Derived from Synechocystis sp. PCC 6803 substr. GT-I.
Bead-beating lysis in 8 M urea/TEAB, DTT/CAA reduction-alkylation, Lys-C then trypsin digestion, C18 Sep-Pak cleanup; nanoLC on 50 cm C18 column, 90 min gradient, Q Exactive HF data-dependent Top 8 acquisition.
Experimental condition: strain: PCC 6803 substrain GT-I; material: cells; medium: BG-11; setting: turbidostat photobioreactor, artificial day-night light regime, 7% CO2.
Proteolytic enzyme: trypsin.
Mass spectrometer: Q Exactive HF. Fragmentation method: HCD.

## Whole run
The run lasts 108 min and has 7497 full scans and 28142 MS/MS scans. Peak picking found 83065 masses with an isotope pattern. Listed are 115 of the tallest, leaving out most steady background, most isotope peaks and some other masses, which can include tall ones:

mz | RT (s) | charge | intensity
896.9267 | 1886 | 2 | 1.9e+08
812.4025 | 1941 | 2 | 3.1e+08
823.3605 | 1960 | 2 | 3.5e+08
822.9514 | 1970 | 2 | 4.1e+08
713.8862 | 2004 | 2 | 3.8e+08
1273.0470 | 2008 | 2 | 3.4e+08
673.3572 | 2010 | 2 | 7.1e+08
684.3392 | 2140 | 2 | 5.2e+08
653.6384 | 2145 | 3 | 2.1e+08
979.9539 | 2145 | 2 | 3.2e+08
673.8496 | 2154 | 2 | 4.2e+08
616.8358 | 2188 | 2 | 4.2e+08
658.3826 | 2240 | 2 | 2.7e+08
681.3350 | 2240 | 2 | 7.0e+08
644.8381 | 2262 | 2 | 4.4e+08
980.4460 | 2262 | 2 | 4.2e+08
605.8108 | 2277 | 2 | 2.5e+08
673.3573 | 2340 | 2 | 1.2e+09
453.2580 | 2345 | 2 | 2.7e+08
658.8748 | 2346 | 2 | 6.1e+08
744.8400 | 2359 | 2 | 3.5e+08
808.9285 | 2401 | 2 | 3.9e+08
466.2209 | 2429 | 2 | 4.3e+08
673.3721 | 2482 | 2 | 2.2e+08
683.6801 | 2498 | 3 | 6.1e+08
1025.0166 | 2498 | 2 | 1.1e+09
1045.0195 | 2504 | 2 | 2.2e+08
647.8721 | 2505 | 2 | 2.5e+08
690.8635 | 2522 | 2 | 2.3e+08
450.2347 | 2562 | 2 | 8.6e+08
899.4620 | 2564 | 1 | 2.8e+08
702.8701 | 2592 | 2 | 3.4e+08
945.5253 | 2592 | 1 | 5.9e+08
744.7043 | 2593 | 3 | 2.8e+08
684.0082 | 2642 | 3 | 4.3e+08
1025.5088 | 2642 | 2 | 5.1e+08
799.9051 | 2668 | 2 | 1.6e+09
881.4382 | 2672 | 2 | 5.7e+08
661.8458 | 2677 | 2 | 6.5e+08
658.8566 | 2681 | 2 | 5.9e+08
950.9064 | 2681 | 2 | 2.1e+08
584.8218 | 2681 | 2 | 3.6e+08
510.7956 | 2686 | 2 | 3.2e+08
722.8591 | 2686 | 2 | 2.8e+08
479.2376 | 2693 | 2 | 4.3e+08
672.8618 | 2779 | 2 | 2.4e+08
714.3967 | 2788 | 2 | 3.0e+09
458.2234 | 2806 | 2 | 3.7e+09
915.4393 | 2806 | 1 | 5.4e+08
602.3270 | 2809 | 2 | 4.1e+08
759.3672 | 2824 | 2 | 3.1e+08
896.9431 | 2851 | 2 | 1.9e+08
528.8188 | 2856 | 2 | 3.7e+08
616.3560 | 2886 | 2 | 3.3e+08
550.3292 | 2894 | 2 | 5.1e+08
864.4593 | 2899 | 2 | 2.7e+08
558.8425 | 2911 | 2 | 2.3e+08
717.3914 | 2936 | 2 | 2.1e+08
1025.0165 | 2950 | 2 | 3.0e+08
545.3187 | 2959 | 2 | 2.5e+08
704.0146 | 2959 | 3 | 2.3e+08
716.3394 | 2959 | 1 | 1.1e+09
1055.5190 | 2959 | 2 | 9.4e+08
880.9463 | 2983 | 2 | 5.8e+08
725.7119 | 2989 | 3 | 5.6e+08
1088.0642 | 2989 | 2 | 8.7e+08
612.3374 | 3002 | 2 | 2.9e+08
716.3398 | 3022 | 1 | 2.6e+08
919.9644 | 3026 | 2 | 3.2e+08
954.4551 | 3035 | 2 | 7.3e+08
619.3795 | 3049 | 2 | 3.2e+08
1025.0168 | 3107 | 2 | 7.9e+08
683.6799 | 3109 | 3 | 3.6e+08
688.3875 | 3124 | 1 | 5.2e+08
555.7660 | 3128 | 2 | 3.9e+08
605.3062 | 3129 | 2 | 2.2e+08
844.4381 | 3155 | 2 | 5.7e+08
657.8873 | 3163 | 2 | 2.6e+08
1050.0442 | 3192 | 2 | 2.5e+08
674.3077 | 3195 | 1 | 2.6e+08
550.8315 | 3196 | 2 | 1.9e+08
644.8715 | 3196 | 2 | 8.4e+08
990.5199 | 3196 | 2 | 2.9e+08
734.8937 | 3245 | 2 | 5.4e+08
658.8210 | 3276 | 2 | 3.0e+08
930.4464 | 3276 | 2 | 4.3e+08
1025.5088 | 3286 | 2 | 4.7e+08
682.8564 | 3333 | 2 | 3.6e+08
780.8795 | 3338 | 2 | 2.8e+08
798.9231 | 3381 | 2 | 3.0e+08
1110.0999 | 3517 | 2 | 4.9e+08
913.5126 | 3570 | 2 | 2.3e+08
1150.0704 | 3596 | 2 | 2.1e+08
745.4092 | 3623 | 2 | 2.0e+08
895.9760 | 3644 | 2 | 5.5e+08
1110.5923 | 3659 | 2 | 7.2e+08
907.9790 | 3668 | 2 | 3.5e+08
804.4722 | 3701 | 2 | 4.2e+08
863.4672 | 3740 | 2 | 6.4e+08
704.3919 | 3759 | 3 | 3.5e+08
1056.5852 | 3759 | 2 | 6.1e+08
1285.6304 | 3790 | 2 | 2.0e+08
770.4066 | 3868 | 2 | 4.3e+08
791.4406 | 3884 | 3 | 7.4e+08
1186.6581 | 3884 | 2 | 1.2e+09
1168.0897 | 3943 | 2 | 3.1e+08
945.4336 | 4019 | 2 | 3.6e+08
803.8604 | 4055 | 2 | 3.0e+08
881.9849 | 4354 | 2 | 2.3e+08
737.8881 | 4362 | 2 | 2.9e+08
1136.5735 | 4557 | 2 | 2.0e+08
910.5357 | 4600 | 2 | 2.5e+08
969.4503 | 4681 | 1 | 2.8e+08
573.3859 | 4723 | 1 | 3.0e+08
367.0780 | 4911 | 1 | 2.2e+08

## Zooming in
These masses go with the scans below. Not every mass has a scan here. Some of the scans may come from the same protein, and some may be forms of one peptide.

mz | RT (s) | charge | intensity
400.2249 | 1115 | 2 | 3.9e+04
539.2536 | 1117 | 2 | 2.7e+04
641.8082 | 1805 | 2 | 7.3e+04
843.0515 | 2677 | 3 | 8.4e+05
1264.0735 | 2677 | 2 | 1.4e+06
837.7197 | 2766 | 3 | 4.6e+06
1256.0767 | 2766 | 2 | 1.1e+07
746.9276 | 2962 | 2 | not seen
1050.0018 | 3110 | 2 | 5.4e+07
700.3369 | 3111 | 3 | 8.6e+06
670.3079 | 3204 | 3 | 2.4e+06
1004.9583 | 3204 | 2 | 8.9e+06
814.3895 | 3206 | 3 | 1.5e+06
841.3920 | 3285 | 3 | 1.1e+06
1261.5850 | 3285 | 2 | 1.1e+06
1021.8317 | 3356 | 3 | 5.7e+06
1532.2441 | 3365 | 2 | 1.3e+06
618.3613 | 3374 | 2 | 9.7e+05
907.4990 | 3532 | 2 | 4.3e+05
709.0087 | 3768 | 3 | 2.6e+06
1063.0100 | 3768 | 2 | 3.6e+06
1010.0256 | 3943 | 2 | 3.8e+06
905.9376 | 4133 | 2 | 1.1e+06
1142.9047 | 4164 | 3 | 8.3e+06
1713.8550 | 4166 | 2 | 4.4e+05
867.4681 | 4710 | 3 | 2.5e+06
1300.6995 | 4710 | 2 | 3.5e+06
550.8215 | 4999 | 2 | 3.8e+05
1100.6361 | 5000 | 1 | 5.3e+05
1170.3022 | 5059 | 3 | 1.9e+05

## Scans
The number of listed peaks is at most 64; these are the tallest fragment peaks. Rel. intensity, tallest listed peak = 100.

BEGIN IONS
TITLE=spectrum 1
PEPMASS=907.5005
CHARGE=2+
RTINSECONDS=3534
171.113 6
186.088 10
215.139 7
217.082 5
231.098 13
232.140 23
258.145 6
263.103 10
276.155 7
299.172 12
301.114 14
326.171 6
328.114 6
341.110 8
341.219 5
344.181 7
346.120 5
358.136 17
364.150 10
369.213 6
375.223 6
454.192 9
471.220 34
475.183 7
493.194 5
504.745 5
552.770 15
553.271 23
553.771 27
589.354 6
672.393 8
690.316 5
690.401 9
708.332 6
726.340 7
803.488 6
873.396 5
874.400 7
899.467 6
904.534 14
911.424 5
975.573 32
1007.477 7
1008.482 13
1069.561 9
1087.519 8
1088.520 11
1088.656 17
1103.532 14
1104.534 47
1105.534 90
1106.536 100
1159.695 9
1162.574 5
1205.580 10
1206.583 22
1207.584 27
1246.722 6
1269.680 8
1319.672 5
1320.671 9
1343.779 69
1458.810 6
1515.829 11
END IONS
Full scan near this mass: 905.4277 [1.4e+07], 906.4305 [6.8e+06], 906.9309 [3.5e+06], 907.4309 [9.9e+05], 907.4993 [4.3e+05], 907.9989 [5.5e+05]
Labelled peaks: 276.155 y_2 +EK | 375.223 y_3 +V | 589.354 y_5 +TL | 690.401 y_6 +T | 803.488 y_7 +L | 904.534 y_8 +T | 975.573 y_9 +A | 1088.656 y_10 +I | 1159.695 y_11 +A | 1246.722 y_12 +S | 1343.779 y_13 +P | 672.393 y_13^2 | 1458.810 y_14 +D | 1515.829 y_15 +G | 171.113 b_2 +IG | 299.172 b_3 +Q | 471.220 b_5 +GD | 726.340 b_8 +PSA | 258.145 y_2-H2O | 454.192 b_5-NH3 | 708.332 b_8-H2O | 301.114 int QGD | 358.136 int GQGD | 369.213 int PSAI
Call: IGQGDPSAIATLTTLVEK
Match probability: 99%
Next best: none in contention
Protein: Sll0068 protein (sll0068, Q55138)

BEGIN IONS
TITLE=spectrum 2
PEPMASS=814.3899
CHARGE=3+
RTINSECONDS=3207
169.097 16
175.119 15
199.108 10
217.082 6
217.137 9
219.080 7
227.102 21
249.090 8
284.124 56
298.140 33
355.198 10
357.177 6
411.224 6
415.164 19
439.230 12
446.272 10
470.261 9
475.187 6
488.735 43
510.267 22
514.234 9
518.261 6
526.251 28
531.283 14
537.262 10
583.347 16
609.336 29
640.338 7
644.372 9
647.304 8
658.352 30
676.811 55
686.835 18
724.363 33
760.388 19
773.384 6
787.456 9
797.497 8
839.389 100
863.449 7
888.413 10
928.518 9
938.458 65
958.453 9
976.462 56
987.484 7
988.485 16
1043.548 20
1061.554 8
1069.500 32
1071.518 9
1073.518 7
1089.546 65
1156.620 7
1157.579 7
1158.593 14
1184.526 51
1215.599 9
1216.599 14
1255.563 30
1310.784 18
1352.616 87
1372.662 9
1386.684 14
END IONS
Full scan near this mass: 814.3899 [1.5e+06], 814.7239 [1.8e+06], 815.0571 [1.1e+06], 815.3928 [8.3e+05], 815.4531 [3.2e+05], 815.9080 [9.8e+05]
Labelled peaks: 175.119 y_1 +R | 439.230 y_3 +TY | 510.267 y_4 +A | 609.336 y_5 +V | 724.363 y_6 +D | 839.389 y_7 +D | 938.458 y_8 +V | 1069.500 y_9 +M | 1184.526 y_10 +D | 1255.563 y_11 +A | 1352.616 y_12 +P | 676.811 y_12^2 | 227.102 b_2 +PE | 355.198 b_3 +K | 518.261 b_4 +Y | 647.304 b_5 +E | 760.388 b_6 +I | 976.462 b_8 +TD | 488.735 b_8^2 | 1089.546 b_9 +I | 1372.662 b_12 +PAD | 686.835 b_12^2 | 526.251 y_9-H2O^2 | 169.097 b_3-H2O^2 | 958.453 b_8-H2O | 199.108 a_2 | 1061.554 a_9 | 217.082 int TD | 284.124 int PAD | 415.164 int PADM | 514.234 int PADMV
Call: PEKYEITDIPADMVDDVATYR
Match probability: 99%
Next best: none in contention
Protein: Elongation factor G 1 (fusA, P28371)

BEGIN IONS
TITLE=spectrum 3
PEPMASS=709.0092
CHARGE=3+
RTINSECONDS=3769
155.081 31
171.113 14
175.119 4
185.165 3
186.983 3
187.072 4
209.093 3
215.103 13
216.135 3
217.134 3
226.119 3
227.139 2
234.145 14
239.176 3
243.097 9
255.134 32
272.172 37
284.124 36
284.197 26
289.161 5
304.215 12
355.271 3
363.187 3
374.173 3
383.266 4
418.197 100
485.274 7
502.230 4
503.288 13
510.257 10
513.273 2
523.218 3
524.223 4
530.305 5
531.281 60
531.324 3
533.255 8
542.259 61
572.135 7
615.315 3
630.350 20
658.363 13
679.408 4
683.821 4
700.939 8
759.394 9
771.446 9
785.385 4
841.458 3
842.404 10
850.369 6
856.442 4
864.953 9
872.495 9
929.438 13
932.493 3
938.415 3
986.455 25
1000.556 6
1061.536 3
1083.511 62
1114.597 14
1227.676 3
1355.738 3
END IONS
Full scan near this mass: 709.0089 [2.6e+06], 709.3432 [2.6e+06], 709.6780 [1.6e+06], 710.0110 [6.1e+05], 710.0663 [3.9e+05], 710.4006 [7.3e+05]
Labelled peaks: 234.145 y_2 +SK | 363.187 y_3 +E | 510.257 y_4 +F | 785.385 y_6 +FQ | 842.404 y_7 +G | 929.438 y_8 +S | 986.455 y_9 +G | 1083.511 y_10 +P | 542.259 y_10^2 | 683.821 y_13^2 +PGE | 255.134 b_2 +[Delta:H(2)C(2)]-ID | 418.197 b_3 +Y | 531.281 b_4 +I | 630.350 b_5 +V | 759.394 b_6 +E | 856.442 b_7 +P | 216.135 y_2-H2O | 533.255 y_10-H2O^2 | 513.273 b_4-H2O | 227.139 a_2 | 503.288 a_4 | 155.081 int PG | 187.072 int GE | 284.124 int EPG
Call: [Delta:H(2)C(2)]-IDYIVEPGEPGSGFQFESK
Match probability: 90%
Next best: none in contention
Protein: Elongation factor G 1 (fusA, P28371)

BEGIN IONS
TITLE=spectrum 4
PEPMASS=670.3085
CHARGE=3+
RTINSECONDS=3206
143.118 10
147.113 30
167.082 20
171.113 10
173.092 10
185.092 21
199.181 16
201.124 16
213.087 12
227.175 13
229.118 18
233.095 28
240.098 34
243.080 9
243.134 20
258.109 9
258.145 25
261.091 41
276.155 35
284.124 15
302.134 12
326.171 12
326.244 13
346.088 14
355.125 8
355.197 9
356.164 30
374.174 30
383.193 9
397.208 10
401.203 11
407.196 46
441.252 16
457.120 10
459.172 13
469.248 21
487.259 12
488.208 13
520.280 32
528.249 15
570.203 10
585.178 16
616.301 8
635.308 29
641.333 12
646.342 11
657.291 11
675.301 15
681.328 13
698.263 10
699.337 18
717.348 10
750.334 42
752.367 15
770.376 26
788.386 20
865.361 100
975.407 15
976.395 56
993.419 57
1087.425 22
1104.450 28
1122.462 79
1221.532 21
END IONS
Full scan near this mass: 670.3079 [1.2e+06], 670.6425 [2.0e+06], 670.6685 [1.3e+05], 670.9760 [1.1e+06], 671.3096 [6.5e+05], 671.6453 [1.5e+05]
Labelled peaks: 147.113 y_1 +K | 276.155 y_2 +E | 407.196 y_3 +M | 520.280 y_4 +L | 635.308 y_5 +D | 750.334 y_6 +D | 865.361 y_7 +D | 993.419 y_8 +Q | 1122.462 y_9 +E | 1221.532 y_10 +V | 261.091 b_2 +EM | 374.174 b_3 +L | 487.259 b_4 +I | 616.301 b_5 +E | 717.348 b_6 +T | 788.386 b_7 +A | 258.145 y_2-H2O | 975.407 y_8-H2O | 976.395 y_8-NH3 | 488.208 y_8-H2O^2 | 1104.450 y_9-H2O | 243.080 b_2-H2O | 356.164 b_3-H2O | 469.248 b_4-H2O | 699.337 b_6-H2O | 770.376 b_7-H2O | 233.095 a_2 | 143.118 int AV-CO | 171.113 int AV | 173.092 int TA | 199.181 int LI-CO | 201.124 int VE-CO | 227.175 int LI | 229.118 int VE | 240.098 int EQ-H2O | 243.134 int IE | 258.109 int EQ | 284.124 int ETA-H2O | 302.134 int ETA | 346.088 int DDD | 401.203 int ETAV | 459.172 int DDDL
Call: EMLIETAVEQDDDLMEK
Match probability: 99%
Next best: none in contention
Protein: Elongation factor G 1 (fusA, P28371)

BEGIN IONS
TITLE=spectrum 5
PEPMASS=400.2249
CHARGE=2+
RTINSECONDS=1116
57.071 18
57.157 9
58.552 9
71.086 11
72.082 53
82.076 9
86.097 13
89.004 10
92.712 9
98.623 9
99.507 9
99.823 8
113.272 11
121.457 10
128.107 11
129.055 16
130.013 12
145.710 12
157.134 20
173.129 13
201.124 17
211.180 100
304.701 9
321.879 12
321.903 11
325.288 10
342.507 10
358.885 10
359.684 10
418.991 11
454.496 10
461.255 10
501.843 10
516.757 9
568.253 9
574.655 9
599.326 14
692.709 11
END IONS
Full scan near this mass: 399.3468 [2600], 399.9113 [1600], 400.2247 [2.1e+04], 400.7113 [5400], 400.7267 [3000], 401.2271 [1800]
Labelled peaks: 599.326 y_6 | 201.124 b_2 +VT | 173.129 a_2 | 72.082 Imm-V
Call: VTGGNVPR
Match probability: 60%
Next best: none in contention
Protein: Elongation factor G 1 (fusA, P28371), if the peptide is right

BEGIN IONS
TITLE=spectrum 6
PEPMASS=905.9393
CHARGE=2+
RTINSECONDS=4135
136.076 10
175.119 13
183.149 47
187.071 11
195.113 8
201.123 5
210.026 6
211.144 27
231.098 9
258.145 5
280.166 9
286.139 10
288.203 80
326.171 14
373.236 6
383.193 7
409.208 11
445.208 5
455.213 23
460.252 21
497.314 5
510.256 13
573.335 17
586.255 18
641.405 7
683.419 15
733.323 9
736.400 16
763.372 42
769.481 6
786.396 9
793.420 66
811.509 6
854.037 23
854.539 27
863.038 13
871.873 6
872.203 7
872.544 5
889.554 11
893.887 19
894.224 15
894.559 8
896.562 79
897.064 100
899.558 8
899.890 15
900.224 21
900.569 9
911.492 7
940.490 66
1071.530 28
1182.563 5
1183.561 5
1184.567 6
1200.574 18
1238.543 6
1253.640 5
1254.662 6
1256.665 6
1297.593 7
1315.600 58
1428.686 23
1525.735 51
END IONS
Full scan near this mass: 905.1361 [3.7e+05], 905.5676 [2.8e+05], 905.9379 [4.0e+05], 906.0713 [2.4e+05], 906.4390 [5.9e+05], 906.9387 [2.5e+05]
Labelled peaks: 175.119 y_1 +R | 288.203 y_2 +L | 460.252 y_4 +GD | 573.335 y_5 +I | 736.400 y_6 +Y | 793.420 y_7 +G | 940.490 y_8 +F | 1071.530 y_9 +M | 1200.574 y_10 +E | 1315.600 y_11 +S[Formyl] | 1428.686 y_12 +L | 1525.735 y_13 +P | 763.372 y_13^2 | 187.071 b_2 +AD | 286.139 b_3 +V | 383.193 b_4 +P | 1238.543 b_11 | 1182.563 y_10-H2O | 1297.593 y_11-H2O | 258.145 a_3 | 183.149 int PL-CO | 211.144 int PL | 326.171 int PLS[Formyl] | 455.213 int PLS[Formyl]E | 586.255 int PLS[Formyl]EM | 733.323 int PLS[Formyl]EMF | 136.076 Imm-Y | 1183.561 y_10-H2O M+1 | 1184.567 y_10-H2O M+2
Call: ADVPLS[Formyl]EMFGYIGDLR
Match probability: 90%
Next best: none in contention
Protein: Elongation factor G 1 (fusA, P28371)

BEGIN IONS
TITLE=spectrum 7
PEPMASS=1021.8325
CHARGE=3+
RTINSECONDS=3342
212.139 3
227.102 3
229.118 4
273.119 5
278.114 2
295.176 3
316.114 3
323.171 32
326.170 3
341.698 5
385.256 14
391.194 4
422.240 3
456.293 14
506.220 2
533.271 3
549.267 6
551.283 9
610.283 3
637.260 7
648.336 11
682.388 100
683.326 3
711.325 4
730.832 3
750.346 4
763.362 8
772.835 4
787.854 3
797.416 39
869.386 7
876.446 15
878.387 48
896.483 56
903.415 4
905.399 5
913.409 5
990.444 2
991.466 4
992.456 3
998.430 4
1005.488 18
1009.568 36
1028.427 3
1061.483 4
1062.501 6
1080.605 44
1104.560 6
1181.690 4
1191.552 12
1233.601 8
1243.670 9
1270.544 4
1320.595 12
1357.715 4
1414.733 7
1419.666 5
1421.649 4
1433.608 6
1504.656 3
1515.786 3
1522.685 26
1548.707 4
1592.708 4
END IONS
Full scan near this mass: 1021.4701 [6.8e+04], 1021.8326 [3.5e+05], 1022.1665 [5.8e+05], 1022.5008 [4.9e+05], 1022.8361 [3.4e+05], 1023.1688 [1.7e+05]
Labelled peaks: 385.256 y_3 +PLR | 456.293 y_4 +A | 682.388 y_6 +PE | 341.698 y_6^2 | 797.416 y_7 +D | 896.483 y_8 +V | 1009.568 y_9 +I | 1080.605 y_10 +A | 1243.670 y_11 +Y | 1357.715 y_12 +N | 1414.733 y_13 +G | 1515.786 y_14 +T | 229.118 b_2 +EV | 326.170 b_3 +P | 551.283 b_5 +PQ | 648.336 b_6 +P | 876.446 b_8 +EV | 991.466 b_9 +D | 1104.560 b_10 +L | 1233.601 b_11 +E | 1419.666 b_13 +GE | 1548.707 b_14 +E | 533.271 b_5-H2O | 227.102 int PE | 273.119 int TGN | 278.114 int NY | 316.114 int EGE | 323.171 int PPQ | 422.240 int VPPQ | 549.267 int PPQPE | 683.326 int PEVDLE
Call: EVPPQPEVDLEGEETGNYAIVDPEAPLR
Match probability: 99%
Next best: none in contention
Protein: Elongation factor G 1 (fusA, P28371)

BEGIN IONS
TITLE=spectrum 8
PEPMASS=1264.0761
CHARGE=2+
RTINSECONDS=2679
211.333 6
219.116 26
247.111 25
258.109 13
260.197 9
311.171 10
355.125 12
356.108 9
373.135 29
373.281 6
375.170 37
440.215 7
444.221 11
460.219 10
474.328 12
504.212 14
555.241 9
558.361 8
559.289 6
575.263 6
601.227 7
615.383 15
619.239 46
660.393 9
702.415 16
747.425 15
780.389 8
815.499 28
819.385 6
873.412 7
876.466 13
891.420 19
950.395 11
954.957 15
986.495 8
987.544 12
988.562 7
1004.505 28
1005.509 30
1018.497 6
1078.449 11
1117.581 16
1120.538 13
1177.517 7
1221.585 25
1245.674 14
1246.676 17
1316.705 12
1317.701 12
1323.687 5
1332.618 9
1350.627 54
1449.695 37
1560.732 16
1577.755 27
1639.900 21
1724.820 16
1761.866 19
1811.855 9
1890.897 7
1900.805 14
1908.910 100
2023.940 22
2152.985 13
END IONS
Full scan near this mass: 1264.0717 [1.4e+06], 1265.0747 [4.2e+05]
Labelled peaks: 260.197 y_2 +IK | 373.281 y_3 +I | 474.328 y_4 +T | 660.393 y_6 +GE | 747.425 y_7 +S | 876.466 y_8 +E | 1005.509 y_9 +E | 1120.538 y_10 +D | 1221.585 y_11 +T | 1350.627 y_12 +E | 1449.695 y_13 +V | 1577.755 y_14 +Q | 1724.820 y_15 +F | 1811.855 y_16 +S | 1908.910 y_17 +P | 954.957 y_17^2 | 2023.940 y_18 +D | 2152.985 y_19 +E | 247.111 b_2 +M[Oxidation]V | 375.170 b_3 +Q | 504.212 b_4 +E | 619.239 b_5 +D | 950.395 b_8 +PSF | 1078.449 b_9 +Q | 1177.517 b_10 +V | 1332.618 y_12-H2O | 1560.732 y_14-NH3 | 1890.897 y_17-H2O | 311.171 b_3-CH4SO | 440.215 b_4-CH4SO | 555.241 b_5-CH4SO | 601.227 b_5-H2O | 219.116 a_2 | 258.109 int QE | 355.125 int QED-H2O | 373.135 int QED | 460.219 int PSFQ | 559.289 int PSFQV
Call: M[Oxidation]VQEDPSFQVETDEESGETIIK
Match probability: 99%
Next best: none in contention
Protein: Elongation factor G 1 (fusA, P28371)

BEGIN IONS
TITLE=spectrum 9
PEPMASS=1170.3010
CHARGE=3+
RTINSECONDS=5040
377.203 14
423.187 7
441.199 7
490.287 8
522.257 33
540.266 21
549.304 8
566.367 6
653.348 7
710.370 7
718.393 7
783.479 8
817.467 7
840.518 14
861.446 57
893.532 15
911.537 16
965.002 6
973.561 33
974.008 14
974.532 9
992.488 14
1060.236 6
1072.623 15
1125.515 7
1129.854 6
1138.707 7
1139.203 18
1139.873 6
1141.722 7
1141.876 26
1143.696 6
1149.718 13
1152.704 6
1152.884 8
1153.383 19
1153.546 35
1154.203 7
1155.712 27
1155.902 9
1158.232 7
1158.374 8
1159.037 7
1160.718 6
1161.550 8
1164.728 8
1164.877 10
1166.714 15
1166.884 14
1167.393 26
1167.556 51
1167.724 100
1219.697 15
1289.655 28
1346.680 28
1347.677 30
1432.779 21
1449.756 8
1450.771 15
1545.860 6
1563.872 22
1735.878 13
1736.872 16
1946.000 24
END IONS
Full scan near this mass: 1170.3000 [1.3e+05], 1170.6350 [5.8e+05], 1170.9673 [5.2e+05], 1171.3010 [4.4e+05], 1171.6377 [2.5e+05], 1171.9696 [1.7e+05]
Labelled peaks: 377.203 y_3 +TEK | 490.287 y_4 +L | 718.393 y_6 +DI | 817.467 y_7 +V | 973.561 y_9 +GV | 1072.623 y_10 +V | 1219.697 y_11 +F | 1735.878 y_16 | 1946.000 y_18 +PI | 441.199 b_4 | 540.266 b_5 +V | 653.348 b_6 +L | 710.370 b_7 +G | 1563.872 b_15 | 965.002 y_18-NH3^2 | 423.187 b_4-H2O | 522.257 b_5-H2O | 1432.779 b_14-H2O | 1545.860 b_15-H2O | 1736.872 y_16 M+1
Call: [Gln->pyro-Glu]-QVETVLGAKPLVMTLPIGTENDFVGVVDILTEK
Match probability: 90%
Next best: none in contention
Protein: Elongation factor G 1 (fusA, P28371)

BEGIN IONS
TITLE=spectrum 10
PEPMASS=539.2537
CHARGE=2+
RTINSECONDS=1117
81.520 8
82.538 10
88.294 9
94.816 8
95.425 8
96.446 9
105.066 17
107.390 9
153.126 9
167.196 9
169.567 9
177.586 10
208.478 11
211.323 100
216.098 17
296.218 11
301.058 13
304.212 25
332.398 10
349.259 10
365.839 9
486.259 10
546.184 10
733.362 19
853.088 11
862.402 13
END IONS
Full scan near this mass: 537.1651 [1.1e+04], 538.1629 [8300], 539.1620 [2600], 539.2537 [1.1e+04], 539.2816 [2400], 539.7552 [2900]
Labelled peaks: 733.362 y_7 | 862.402 y_8 +E | 216.098 b_2 +SQ
Call: SQETGPM[Oxidation]GVR
Match probability: 60%
Next best: none in contention
Protein: Elongation factor G 1 (fusA, P28371), if the peptide is right

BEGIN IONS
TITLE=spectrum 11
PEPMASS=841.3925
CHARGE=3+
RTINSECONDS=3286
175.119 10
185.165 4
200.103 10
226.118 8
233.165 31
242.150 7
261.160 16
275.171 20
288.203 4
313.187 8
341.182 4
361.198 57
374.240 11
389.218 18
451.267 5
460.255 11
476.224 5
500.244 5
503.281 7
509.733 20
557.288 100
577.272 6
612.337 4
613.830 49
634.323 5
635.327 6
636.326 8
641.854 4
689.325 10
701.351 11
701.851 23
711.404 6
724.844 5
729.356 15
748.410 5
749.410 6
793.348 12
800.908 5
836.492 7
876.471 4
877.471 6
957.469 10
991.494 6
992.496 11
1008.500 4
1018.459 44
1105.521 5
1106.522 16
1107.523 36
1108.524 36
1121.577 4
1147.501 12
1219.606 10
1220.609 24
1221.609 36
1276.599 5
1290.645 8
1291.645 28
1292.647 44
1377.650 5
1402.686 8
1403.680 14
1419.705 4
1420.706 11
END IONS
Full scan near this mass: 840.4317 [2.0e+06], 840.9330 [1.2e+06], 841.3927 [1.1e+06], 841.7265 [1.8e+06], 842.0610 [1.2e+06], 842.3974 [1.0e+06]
Labelled peaks: 175.119 y_1 +R | 361.198 y_2 +W | 476.224 y_3 +N[Deamidated] | 577.272 y_4 +T | 793.348 y_6 +SE | 1018.459 y_8 +PQ | 509.733 y_8^2 | 1147.501 y_9 +E | 612.337 b_7 | 711.404 b_8 +V | 1276.599 b_14 | 185.165 a_2
Call: VLDGGIGVFC[Carbamidomethyl]GSGGVEPQSETN[Deamidated]WR
Match probability: 90%
Next best: none in contention
Protein: Elongation factor G 1 (fusA, P28371)

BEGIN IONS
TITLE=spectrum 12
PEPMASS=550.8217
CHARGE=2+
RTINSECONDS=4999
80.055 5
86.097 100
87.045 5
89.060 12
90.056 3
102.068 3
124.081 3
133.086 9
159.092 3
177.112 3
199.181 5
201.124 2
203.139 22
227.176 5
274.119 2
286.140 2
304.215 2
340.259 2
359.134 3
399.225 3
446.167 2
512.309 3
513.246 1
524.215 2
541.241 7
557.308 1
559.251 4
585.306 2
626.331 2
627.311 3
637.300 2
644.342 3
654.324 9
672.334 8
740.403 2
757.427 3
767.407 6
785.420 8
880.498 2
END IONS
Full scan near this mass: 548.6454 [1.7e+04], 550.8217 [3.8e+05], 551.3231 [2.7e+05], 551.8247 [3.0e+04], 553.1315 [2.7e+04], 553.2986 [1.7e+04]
Labelled peaks: 90.056 y_1 +A | 203.139 y_2 +L | 201.124 b_2 +LS | 559.251 b_5 +WGD | 672.334 b_6 +L | 785.420 b_7 +I | 541.241 b_5-H2O | 654.324 b_6-H2O | 767.407 b_7-H2O | 880.498 b_8-H2O | 644.342 a_6 | 757.427 a_7 | 199.181 int LI-CO | 227.176 int LI | 274.119 int SW | 286.140 int GDL | 340.259 int LII | 359.134 int WGD | 399.225 int GDLI | 446.167 int SWGD | 86.097 Imm-L/I | 159.092 Imm-W
Call: LSWGDLIILA
Match probability: 99%
Next best: none in contention
Protein: Catalase-peroxidase (katG, P73911)

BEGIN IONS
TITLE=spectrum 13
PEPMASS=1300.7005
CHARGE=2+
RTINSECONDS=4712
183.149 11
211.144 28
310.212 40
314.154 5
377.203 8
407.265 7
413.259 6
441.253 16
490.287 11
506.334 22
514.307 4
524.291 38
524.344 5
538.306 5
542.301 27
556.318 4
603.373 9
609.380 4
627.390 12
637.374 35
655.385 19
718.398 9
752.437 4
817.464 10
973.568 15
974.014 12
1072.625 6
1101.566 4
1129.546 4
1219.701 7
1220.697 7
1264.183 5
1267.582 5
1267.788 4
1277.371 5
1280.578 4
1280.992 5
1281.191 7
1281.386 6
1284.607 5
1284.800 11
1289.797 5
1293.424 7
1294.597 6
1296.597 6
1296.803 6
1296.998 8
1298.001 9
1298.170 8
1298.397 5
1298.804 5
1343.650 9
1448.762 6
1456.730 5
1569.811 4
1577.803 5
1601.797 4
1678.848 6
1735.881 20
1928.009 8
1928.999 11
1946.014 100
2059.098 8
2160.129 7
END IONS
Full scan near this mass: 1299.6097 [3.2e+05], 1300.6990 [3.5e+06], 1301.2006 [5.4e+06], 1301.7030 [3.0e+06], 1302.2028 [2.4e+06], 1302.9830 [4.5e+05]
Compared with scan 9, this peptide measures about 908.49 Da lighter. The peaks in common include scan 9's y_3, y_4, y_6, y_7, y_10, y_11, y_16 and y_18. Shifted by that mass: that scan's b_15 to 655.385 (b_6 here).
Labelled peaks: 377.203 y_3 +TEK | 490.287 y_4 +L | 603.373 y_5 +I | 718.398 y_6 +D | 817.464 y_7 +V | 1072.625 y_10 +VGV | 1219.701 y_11 +F | 1448.762 y_13 +ND | 1577.803 y_14 +E | 1678.848 y_15 +T | 1735.881 y_16 +G | 1946.014 y_18 +PI | 2059.098 y_19 +L | 2160.129 y_20 +T | 211.144 b_2 +PL | 310.212 b_3 +V | 441.253 b_4 +M | 542.301 b_5 +T | 655.385 b_6 +L | 752.437 b_7 +P | 1928.009 y_18-H2O | 1928.999 y_18-NH3 | 524.291 b_5-H2O | 637.374 b_6-H2O | 183.149 a_2 | 413.259 a_4 | 514.307 a_5 | 627.390 a_6 | 1220.697 y_11 M+1
Call: PLVMTLPIGTENDFVGVVDILTEK
Match probability: 99%
Next best: none in contention
Protein: Elongation factor G 1 (fusA, P28371)

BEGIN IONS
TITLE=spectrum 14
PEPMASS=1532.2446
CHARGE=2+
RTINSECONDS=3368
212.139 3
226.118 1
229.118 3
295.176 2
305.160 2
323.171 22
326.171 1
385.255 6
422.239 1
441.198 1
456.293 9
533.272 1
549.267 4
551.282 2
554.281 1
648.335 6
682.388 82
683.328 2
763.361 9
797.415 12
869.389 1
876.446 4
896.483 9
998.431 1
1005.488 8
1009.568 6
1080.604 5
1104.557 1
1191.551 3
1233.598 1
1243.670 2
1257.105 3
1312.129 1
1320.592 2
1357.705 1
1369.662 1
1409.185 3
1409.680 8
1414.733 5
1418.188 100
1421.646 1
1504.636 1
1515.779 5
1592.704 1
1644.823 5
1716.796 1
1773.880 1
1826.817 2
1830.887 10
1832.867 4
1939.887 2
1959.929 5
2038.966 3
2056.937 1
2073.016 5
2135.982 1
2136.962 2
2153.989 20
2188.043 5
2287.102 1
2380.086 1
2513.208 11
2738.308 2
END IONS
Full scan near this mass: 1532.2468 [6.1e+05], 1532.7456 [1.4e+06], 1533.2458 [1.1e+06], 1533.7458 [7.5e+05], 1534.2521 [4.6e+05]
The same neutral mass as scan 7, at another charge and at about the same time. The peaks in common include scan 7's y_7, y_8, y_9, y_10, y_11, y_12, y_13 and y_14.
Labelled peaks: 385.255 y_3 +PLR | 456.293 y_4 +A | 682.388 y_6 +PE | 797.415 y_7 +D | 896.483 y_8 +V | 1009.568 y_9 +I | 1080.604 y_10 +A | 1243.670 y_11 +Y | 1357.705 y_12 +N | 1414.733 y_13 +G | 1515.779 y_14 +T | 1644.823 y_15 +E | 1773.880 y_16 +E | 1830.887 y_17 +G | 1959.929 y_18 +E | 2073.016 y_19 +L | 2188.043 y_20 +D | 2287.102 y_21 +V | 2513.208 y_23 +PE | 1257.105 y_23^2 | 2738.308 y_25 +PQ | 1369.662 y_25^2 | 1418.188 y_26^2 +P | 229.118 b_2 +EV | 326.171 b_3 +P | 551.282 b_5 +PQ | 648.335 b_6 +P | 876.446 b_8 +EV | 1104.557 b_10 +DL | 1233.598 b_11 +E | 1312.129 y_24-H2O^2 | 1409.185 y_26-H2O^2 | 1409.680 y_26-NH3^2 | 533.272 b_5-H2O | 226.118 int PQ | 323.171 int PPQ | 422.239 int VPPQ | 441.198 int PEVD | 549.267 int PPQPE | 554.281 int PEVDL | 683.328 int PEVDLE
Call: EVPPQPEVDLEGEETGNYAIVDPEAPLR
Match probability: 99%
Next best: none in contention
Protein: Elongation factor G 1 (fusA, P28371)

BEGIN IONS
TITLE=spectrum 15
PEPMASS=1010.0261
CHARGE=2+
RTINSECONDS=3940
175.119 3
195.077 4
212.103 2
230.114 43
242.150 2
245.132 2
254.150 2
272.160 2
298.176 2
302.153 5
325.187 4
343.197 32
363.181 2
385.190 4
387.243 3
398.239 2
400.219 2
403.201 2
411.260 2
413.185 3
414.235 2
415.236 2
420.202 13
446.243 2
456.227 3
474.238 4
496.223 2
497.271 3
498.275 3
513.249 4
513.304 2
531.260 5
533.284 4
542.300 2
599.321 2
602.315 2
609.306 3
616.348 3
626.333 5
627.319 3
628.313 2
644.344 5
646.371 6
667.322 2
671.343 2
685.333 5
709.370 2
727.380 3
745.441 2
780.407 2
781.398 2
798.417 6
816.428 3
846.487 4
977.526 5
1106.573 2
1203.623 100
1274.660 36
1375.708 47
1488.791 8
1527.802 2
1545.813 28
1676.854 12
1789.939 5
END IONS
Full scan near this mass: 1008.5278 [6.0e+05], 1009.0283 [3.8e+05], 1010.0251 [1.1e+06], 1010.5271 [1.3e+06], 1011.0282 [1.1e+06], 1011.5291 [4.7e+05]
Labelled peaks: 175.119 y_1 +R | 363.181 y_3 +GM | 420.202 y_4 +G | 533.284 y_5 +I | 646.371 y_6 +L | 745.441 y_7 +V | 846.487 y_8 +T | 977.526 y_9 +M | 1106.573 y_10 +E | 1203.623 y_11 +P | 602.315 y_11^2 | 1274.660 y_12 +A | 1375.708 y_13 +T | 1488.791 y_14 +L | 1545.813 y_15 +G | 1676.854 y_16 +M | 1789.939 y_17 +L | 230.114 b_2 +TQ | 343.197 b_3 +L | 474.238 b_4 +M | 531.260 b_5 +G | 644.344 b_6 +L | 816.428 b_8 +TA | 1527.802 y_15-H2O | 212.103 b_2-H2O | 325.187 b_3-H2O | 456.227 b_4-H2O | 513.249 b_5-H2O | 626.333 b_6-H2O | 627.319 b_6-NH3 | 727.380 b_7-H2O | 798.417 b_8-H2O | 446.243 a_4 | 616.348 a_6 | 242.150 int QL | 245.132 int LM | 254.150 int GLT-H2O | 272.160 int GLT | 302.153 int LMG | 403.201 int MGLT | 415.236 int LMGL | 671.343 int PEMTVL
Call: TQLMGLTAPEMTVLIGGMR
Match probability: 99%
Next best: none in contention
Protein: Catalase-peroxidase (katG, P73911)

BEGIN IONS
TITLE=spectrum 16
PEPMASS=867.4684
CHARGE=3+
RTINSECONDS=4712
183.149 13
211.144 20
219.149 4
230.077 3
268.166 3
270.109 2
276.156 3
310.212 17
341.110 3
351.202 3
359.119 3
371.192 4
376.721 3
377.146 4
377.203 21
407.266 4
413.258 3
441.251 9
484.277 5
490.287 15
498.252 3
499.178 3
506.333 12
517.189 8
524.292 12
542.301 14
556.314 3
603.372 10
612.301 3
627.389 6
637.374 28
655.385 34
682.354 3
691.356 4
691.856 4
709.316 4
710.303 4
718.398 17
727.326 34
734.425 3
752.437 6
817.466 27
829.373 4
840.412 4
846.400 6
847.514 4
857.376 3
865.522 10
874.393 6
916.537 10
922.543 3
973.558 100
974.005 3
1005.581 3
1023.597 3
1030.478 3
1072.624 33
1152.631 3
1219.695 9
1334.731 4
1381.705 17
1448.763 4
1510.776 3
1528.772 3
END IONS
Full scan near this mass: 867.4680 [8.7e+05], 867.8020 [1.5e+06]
Same neutral mass as scan 13, in a different charge state and at about the same time. Shared peaks include scan 13's y_3, y_4, y_5, y_6, y_7, y_10, y_11 and y_13.
Labelled peaks: 276.156 y_2 +EK | 377.203 y_3 +T | 490.287 y_4 +L | 603.372 y_5 +I | 718.398 y_6 +D | 817.466 y_7 +V | 916.537 y_8 +V | 973.558 y_9 +G | 1072.624 y_10 +V | 1219.695 y_11 +F | 1334.731 y_12 +D | 1448.763 y_13 +N | 211.144 b_2 +PL | 310.212 b_3 +V | 441.251 b_4 +M | 542.301 b_5 +T | 655.385 b_6 +L | 752.437 b_7 +P | 865.522 b_8 +I | 922.543 b_9 +G | 1023.597 b_10 +T | 1152.631 b_11 +E | 1381.705 b_13 +ND | 1528.772 b_14 +F | 524.292 b_5-H2O | 637.374 b_6-H2O | 734.425 b_7-H2O | 847.514 b_8-H2O | 1005.581 b_10-H2O | 183.149 a_2 | 413.258 a_4 | 627.389 a_6 | 230.077 int ND | 268.166 int PIG | 341.110 int END-H2O | 359.119 int END | 371.192 int GVVD | 377.146 int NDF | 498.252 int PIGTE | 612.301 int PIGTEN
Call: PLVMTLPIGTENDFVGVVDILTEK
Match probability: 99%
Next best: none in contention
Protein: Elongation factor G 1 (fusA, P28371)

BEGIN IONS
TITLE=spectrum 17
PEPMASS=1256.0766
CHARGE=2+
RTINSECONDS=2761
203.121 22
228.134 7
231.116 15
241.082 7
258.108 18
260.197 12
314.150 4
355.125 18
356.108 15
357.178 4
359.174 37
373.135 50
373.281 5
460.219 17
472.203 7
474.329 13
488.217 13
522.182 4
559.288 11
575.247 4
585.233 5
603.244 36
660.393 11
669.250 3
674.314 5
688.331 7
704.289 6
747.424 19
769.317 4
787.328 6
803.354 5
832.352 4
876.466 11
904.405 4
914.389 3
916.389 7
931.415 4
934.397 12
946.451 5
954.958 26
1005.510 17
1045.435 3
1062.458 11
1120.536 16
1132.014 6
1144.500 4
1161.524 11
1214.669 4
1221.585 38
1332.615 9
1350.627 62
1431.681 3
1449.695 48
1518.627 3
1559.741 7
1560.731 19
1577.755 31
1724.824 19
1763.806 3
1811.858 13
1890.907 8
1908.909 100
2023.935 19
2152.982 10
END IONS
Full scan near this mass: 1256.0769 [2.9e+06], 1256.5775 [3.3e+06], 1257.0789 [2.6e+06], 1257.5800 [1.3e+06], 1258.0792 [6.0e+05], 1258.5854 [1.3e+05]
Against scan 8, the neutral mass is about 16.00 Da lighter. Shared peaks include that scan's y_13, y_14, y_15, y_16, y_17, y_17^2, y_18 and y_19. Shifted by that mass: scan 8's b_2 to 231.116, b_3 to 359.174, b_4 to 488.217, b_5 to 603.244, b_8 to 934.397.
Labelled peaks: 260.197 y_2 +IK | 373.281 y_3 +I | 474.329 y_4 +T | 660.393 y_6 +GE | 747.424 y_7 +S | 876.466 y_8 +E | 1005.510 y_9 +E | 1120.536 y_10 +D | 1221.585 y_11 +T | 1350.627 y_12 +E | 1449.695 y_13 +V | 1577.755 y_14 +Q | 1724.824 y_15 +F | 1811.858 y_16 +S | 1908.909 y_17 +P | 954.958 y_17^2 | 2023.935 y_18 +D | 2152.982 y_19 +E | 231.116 b_2 +MV | 359.174 b_3 +Q | 488.217 b_4 +E | 603.244 b_5 +D | 787.328 b_7 +PS | 934.397 b_8 +F | 1062.458 b_9 +Q | 1161.524 b_10 +V | 1332.615 y_12-H2O | 1431.681 y_13-H2O | 1559.741 y_14-H2O | 1560.731 y_14-NH3 | 1890.907 y_17-H2O | 946.451 y_17-NH3^2 | 1132.014 y_20-H2O^2 | 585.233 b_5-H2O | 769.317 b_7-H2O | 916.389 b_8-H2O | 1045.435 b_9-NH3 | 1144.500 b_10-NH3 | 203.121 a_2 | 460.219 a_4 | 575.247 a_5 | 228.134 int VQ | 258.108 int QE | 355.125 int QED-H2O | 357.178 int VQE | 373.135 int QED | 472.203 int VQED | 559.288 int PSFQV | 688.331 int PSFQVE
Call: MVQEDPSFQVETDEESGETIIK
Match probability: 99%
Next best: none in contention
Protein: Elongation factor G 1 (fusA, P28371)

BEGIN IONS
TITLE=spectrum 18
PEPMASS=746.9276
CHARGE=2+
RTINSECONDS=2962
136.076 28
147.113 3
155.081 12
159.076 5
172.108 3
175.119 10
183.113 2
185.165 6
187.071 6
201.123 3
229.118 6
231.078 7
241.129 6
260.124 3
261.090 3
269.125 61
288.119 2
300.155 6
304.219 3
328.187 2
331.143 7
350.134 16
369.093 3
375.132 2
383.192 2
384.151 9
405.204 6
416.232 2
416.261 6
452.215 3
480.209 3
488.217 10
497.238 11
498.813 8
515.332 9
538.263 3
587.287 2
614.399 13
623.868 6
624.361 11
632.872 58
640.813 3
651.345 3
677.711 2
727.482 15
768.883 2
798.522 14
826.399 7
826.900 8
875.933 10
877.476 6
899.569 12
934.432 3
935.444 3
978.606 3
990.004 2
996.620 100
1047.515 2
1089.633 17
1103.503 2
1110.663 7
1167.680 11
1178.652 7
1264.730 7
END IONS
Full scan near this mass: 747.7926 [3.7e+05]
Labelled peaks: 175.119 y_1 +R | 416.261 y_3 +LQ | 515.332 y_4 +V | 614.399 y_5 +V | 727.482 y_6 +L | 798.522 y_7 +A | 899.569 y_8 +T | 996.620 y_9 +P | 498.813 y_9^2 | 1110.663 y_10 +N | 1167.680 y_11 +G | 1264.730 y_12 +P | 632.872 y_12^2 | 229.118 b_2 +ID | 383.192 b_4 +PG | 497.238 b_5 +N | 978.606 y_9-H2O | 623.868 y_12-H2O^2 | 624.361 y_12-NH3^2 | 480.209 b_5-NH3 | 201.123 a_2 | 155.081 int PG | 269.125 int PGN | 384.151 int DPGN | 538.263 int PGNPTA
Call: IDPGNPTALVVLQR
Match probability: 99%
Next best: none in contention
Protein: Sll0068 protein (sll0068, Q55138)

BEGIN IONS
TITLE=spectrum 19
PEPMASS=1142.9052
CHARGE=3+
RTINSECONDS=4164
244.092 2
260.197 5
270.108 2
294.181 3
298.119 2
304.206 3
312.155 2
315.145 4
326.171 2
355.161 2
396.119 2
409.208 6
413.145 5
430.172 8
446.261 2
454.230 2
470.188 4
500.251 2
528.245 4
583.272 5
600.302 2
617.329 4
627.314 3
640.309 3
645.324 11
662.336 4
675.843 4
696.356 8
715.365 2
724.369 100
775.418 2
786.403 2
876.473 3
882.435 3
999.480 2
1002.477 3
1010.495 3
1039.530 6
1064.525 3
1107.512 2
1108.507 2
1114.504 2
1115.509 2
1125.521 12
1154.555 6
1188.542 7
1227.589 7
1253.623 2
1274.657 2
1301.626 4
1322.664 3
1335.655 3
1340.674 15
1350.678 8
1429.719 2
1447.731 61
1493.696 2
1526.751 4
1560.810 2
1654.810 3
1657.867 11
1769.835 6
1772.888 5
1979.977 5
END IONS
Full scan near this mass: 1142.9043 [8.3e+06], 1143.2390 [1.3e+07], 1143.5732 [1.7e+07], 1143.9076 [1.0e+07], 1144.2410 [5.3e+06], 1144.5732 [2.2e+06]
Labelled peaks: 260.197 y_2 +IK | 446.261 y_4 +GE | 662.336 y_6 +SE | 775.418 y_7 +L | 876.473 y_8 +T | 1039.530 y_9 +Y | 1154.555 y_10 +D | 1253.623 y_11 +V | 627.314 y_11^2 | 1350.678 y_12 +P | 675.843 y_12^2 | 1447.731 y_13 +P | 724.369 y_13^2 | 1560.810 y_14 +I | 1657.867 y_15 +P | 1772.888 y_16 +D | 645.324 b_6 | 999.480 b_9 +PQE | 1114.504 b_10 +D | 1227.589 b_11 +L | 1340.674 b_12 +I | 1526.751 b_13 +W | 1654.810 b_14 +Q | 1769.835 b_15 +D | 1979.977 b_17 +PI | 1429.719 y_13-H2O | 715.365 y_13-H2O^2 | 528.245 b_5-H2O | 1322.664 b_12-H2O | 617.329 a_6 | 244.092 int QD | 270.108 int GPD | 294.181 int PPV | 312.155 int PDV | 315.145 int WQ | 326.171 int DPI | 355.161 int PQE | 409.208 int PDVP | 430.172 int WQD | 454.230 int VPQE | 470.188 int PQED | 583.272 int PQEDL | 696.356 int PQEDLI | 1115.509 b_10 M+1
Call: YLGPDVPQEDLIWQDPIPPVDYTLSEGEIK
Match probability: 99%
Next best: none in contention
Protein: Catalase-peroxidase (katG, P73911)

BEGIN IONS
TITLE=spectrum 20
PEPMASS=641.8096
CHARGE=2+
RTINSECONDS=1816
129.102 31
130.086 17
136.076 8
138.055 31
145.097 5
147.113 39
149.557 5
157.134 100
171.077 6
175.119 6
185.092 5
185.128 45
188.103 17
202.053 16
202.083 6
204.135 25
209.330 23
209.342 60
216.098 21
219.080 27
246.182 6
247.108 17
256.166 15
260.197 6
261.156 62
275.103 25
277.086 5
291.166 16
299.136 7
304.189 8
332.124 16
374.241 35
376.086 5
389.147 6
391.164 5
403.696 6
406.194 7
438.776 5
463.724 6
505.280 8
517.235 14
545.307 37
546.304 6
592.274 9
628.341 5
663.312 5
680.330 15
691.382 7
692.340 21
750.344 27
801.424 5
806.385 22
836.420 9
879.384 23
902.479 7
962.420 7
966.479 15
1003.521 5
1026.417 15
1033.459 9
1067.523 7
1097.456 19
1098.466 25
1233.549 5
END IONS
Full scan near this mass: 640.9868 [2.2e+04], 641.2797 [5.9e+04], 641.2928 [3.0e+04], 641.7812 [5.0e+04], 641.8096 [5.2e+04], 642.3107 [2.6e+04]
Labelled peaks: 147.113 y_1 +K | 260.197 y_2 +L | 374.241 y_3 +N | 505.280 y_4 +M | 691.382 y_6 +SV | 966.479 y_8 +M[Oxidation]Q | 1067.523 y_9 +T | 216.098 b_2 +NT | 129.102 y_1-H2O | 130.086 y_1-NH3 | 801.424 y_7-H2O | 902.479 y_8-CH4SO | 1003.521 y_9-CH4SO | 299.136 b_3-H2O | 188.103 a_2
Call: NTTM[Oxidation]QSVMNLK
Match probability: 99%
Next best: none in contention
Protein: Uncharacterized protein sll1178 (sll1178, P74178)

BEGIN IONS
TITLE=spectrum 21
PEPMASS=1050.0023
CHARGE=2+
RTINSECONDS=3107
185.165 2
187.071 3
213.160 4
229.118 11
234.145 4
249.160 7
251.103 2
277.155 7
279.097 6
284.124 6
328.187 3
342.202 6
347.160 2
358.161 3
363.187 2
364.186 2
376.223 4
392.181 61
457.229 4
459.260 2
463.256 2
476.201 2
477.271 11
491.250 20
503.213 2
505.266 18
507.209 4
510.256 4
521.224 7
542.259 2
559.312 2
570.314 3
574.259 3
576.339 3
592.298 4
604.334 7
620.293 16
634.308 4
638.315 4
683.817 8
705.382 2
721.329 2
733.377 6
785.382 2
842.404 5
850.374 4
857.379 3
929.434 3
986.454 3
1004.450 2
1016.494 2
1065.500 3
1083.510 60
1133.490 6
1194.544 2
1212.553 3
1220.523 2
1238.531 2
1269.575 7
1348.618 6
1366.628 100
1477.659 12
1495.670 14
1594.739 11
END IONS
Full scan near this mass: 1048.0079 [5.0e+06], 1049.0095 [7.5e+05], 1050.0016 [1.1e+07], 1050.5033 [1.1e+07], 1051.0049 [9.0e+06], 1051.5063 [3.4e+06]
Compared with scan 3, this peptide measures about 26.02 Da lighter. Shared peaks include that scan's y_4, y_6, y_7, y_8, y_9, y_10, y_10^2 and y_13^2. Moved by the same mass: that scan's b_2 to 229.118, b_3 to 392.181, b_4 to 505.266, b_5 to 604.334, b_6 to 733.377.
Labelled peaks: 234.145 y_2 +SK | 363.187 y_3 +E | 510.256 y_4 +F | 638.315 y_5 +Q | 785.382 y_6 +F | 842.404 y_7 +G | 929.434 y_8 +S | 986.454 y_9 +G | 1083.510 y_10 +P | 542.259 y_10^2 | 1212.553 y_11 +E | 1269.575 y_12 +G | 1366.628 y_13 +P | 683.817 y_13^2 | 1495.670 y_14 +E | 1594.739 y_15 +V | 229.118 b_2 +ID | 392.181 b_3 +Y | 505.266 b_4 +I | 604.334 b_5 +V | 733.377 b_6 +E | 1016.494 b_9 +PGE | 1065.500 y_10-H2O | 1194.544 y_11-H2O | 1348.618 y_13-H2O | 1477.659 y_14-H2O | 364.186 a_3 | 477.271 a_4 | 576.339 a_5 | 705.382 a_6 | 185.165 int IV-CO | 187.071 int GE | 213.160 int IV | 249.160 int YI-CO | 251.103 int DY-CO | 277.155 int YI | 279.097 int DY | 284.124 int EPG | 342.202 int IVE | 376.223 int YIV | 491.250 int DYIV | 574.259 int PGSGFQ
Call: IDYIVEPGEPGSGFQFESK
Match probability: 99%
Next best: none in contention
Protein: Elongation factor G 1 (fusA, P28371)

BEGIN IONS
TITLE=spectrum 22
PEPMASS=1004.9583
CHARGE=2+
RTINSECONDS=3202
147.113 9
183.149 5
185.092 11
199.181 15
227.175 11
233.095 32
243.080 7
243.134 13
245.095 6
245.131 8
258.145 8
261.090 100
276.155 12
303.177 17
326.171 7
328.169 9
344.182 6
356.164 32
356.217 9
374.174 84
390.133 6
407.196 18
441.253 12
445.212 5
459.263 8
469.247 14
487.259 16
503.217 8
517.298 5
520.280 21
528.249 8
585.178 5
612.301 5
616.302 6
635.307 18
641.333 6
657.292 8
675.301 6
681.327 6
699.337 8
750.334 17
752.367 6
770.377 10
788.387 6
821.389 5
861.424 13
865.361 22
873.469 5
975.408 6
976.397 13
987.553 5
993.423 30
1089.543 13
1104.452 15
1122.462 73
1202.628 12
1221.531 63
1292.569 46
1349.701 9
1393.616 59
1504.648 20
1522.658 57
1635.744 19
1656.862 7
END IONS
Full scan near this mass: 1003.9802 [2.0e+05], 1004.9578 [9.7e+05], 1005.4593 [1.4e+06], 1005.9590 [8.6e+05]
The same neutral mass as scan 4, in a different charge state and at about the same time. The peaks in common include that scan's y_3, y_4, y_5, y_6, y_7, y_8, y_9 and y_10.
Labelled peaks: 147.113 y_1 +K | 276.155 y_2 +E | 407.196 y_3 +M | 520.280 y_4 +L | 635.307 y_5 +D | 750.334 y_6 +D | 865.361 y_7 +D | 993.423 y_8 +Q | 1122.462 y_9 +E | 1221.531 y_10 +V | 1292.569 y_11 +A | 1393.616 y_12 +T | 1522.658 y_13 +E | 1635.744 y_14 +I | 261.090 b_2 +EM | 374.174 b_3 +L | 487.259 b_4 +I | 616.302 b_5 +E | 788.387 b_7 +TA | 258.145 y_2-H2O | 975.408 y_8-H2O | 976.397 y_8-NH3 | 1104.452 y_9-H2O | 1504.648 y_13-H2O | 243.080 b_2-H2O | 356.164 b_3-H2O | 469.247 b_4-H2O | 699.337 b_6-H2O | 770.377 b_7-H2O | 233.095 a_2 | 459.263 a_4 | 199.181 int LI-CO | 227.175 int LI | 243.134 int IE | 245.131 int ML | 326.171 int IET-H2O | 344.182 int IET | 356.217 int LIE
Call: EMLIETAVEQDDDLMEK
Match probability: 99%
Next best: none in contention
Protein: Elongation factor G 1 (fusA, P28371)

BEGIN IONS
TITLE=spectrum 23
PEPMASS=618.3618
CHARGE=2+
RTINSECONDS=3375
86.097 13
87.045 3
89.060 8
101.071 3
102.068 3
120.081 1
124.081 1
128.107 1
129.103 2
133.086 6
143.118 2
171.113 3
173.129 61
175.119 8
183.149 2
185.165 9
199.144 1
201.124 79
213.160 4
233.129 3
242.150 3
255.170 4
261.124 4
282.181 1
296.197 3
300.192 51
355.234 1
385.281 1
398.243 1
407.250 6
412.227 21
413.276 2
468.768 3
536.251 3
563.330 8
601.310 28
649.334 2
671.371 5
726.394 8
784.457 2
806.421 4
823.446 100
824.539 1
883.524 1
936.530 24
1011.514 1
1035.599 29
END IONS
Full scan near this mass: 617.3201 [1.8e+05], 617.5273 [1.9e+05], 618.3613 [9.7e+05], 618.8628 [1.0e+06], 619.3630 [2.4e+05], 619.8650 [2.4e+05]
Labelled peaks: 175.119 y_1 +R | 563.330 y_4 +FQL | 726.394 y_5 +Y | 823.446 y_6 +P | 412.227 y_6^2 | 936.530 y_7 +L | 468.768 y_7^2 | 1035.599 y_8 +V | 201.124 b_2 +TV | 300.192 b_3 +V | 413.276 b_4 +L | 806.421 y_6-NH3 | 282.181 b_3-H2O | 173.129 a_2 | 385.281 a_4 | 185.165 int VL-CO | 199.144 int VV | 213.160 int VL | 233.129 int PY-CO | 242.150 int QL | 261.124 int PY | 536.251 int PYFQ | 649.334 int PYFQL | 86.097 Imm-L/I | 101.071 Imm-Q | 120.081 Imm-F
Call: TVVLPYFQLR
Match probability: 99%
Next best: none in contention
Protein: Sll0068 protein (sll0068, Q55138)

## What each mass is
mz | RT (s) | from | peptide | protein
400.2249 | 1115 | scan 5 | VTGGNVPR (uncertain) | fusA, if the peptide is right
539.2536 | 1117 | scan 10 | SQETGPM[Oxidation]GVR (uncertain) | fusA, if the peptide is right
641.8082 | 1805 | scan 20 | NTTM[Oxidation]QSVMNLK | sll1178
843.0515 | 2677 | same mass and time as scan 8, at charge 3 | M[Oxidation]VQEDPSFQVETDEESGETIIK | fusA
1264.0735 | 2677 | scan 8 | M[Oxidation]VQEDPSFQVETDEESGETIIK | fusA
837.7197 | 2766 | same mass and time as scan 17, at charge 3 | MVQEDPSFQVETDEESGETIIK | fusA
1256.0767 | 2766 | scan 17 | MVQEDPSFQVETDEESGETIIK | fusA
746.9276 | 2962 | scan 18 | IDPGNPTALVVLQR | Sll0068 protein (Q55138)
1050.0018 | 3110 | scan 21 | IDYIVEPGEPGSGFQFESK | fusA
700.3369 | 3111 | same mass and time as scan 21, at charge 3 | IDYIVEPGEPGSGFQFESK | fusA
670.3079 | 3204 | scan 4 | EMLIETAVEQDDDLMEK | fusA
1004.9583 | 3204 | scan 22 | EMLIETAVEQDDDLMEK | fusA
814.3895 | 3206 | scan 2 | PEKYEITDIPADMVDDVATYR | fusA
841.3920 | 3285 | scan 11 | VLDGGIGVFC[Carbamidomethyl]GSGGVEPQSETN[Deamidated]WR | fusA
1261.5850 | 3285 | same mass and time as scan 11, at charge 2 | VLDGGIGVFC[Carbamidomethyl]GSGGVEPQSETN[Deamidated]WR | fusA
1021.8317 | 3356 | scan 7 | EVPPQPEVDLEGEETGNYAIVDPEAPLR | fusA
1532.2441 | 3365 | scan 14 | EVPPQPEVDLEGEETGNYAIVDPEAPLR | fusA
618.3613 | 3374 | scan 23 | TVVLPYFQLR | Sll0068 protein (Q55138)
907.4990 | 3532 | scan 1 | IGQGDPSAIATLTTLVEK | Sll0068 protein (Q55138)
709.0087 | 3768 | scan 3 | [Delta:H(2)C(2)]-IDYIVEPGEPGSGFQFESK | fusA
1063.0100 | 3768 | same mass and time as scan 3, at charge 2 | [Delta:H(2)C(2)]-IDYIVEPGEPGSGFQFESK | fusA
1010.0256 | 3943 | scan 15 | TQLMGLTAPEMTVLIGGMR | katG
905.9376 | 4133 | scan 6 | ADVPLS[Formyl]EMFGYIGDLR | fusA
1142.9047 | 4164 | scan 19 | YLGPDVPQEDLIWQDPIPPVDYTLSEGEIK | katG
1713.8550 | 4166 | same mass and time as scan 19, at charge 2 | YLGPDVPQEDLIWQDPIPPVDYTLSEGEIK | katG
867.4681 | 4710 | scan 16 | PLVMTLPIGTENDFVGVVDILTEK | fusA
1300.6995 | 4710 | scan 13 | PLVMTLPIGTENDFVGVVDILTEK | fusA
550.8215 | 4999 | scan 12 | LSWGDLIILA | katG
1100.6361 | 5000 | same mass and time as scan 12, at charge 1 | LSWGDLIILA | katG
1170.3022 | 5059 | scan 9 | [Gln->pyro-Glu]-QVETVLGAKPLVMTLPIGTENDFVGVVDILTEK | fusA

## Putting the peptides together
- Scans 1, 18 and 23: 3 peptides of Sll0068 protein (sll0068, Q55138). These scans cover residues 745-758, 813-830 and 1210-1219 of its 1239 residues.
- Scans 2, 3, 4, 6, 7, 8, 9, 11, 13, 14, 16, 17, 21 and 22: 9 peptides of Elongation factor G 1 (fusA, P28371). These scans cover residues 96-119, 148-180, 190-227, 282-309, 428-449, 507-525 and 642-657 of its 695 residues. Scans 5 and 10 may belong here too.
- Scans 12, 15 and 19: 3 peptides of Catalase-peroxidase (katG, P73911). These scans cover residues 174-183, 447-476 and 627-645 of its 754 residues.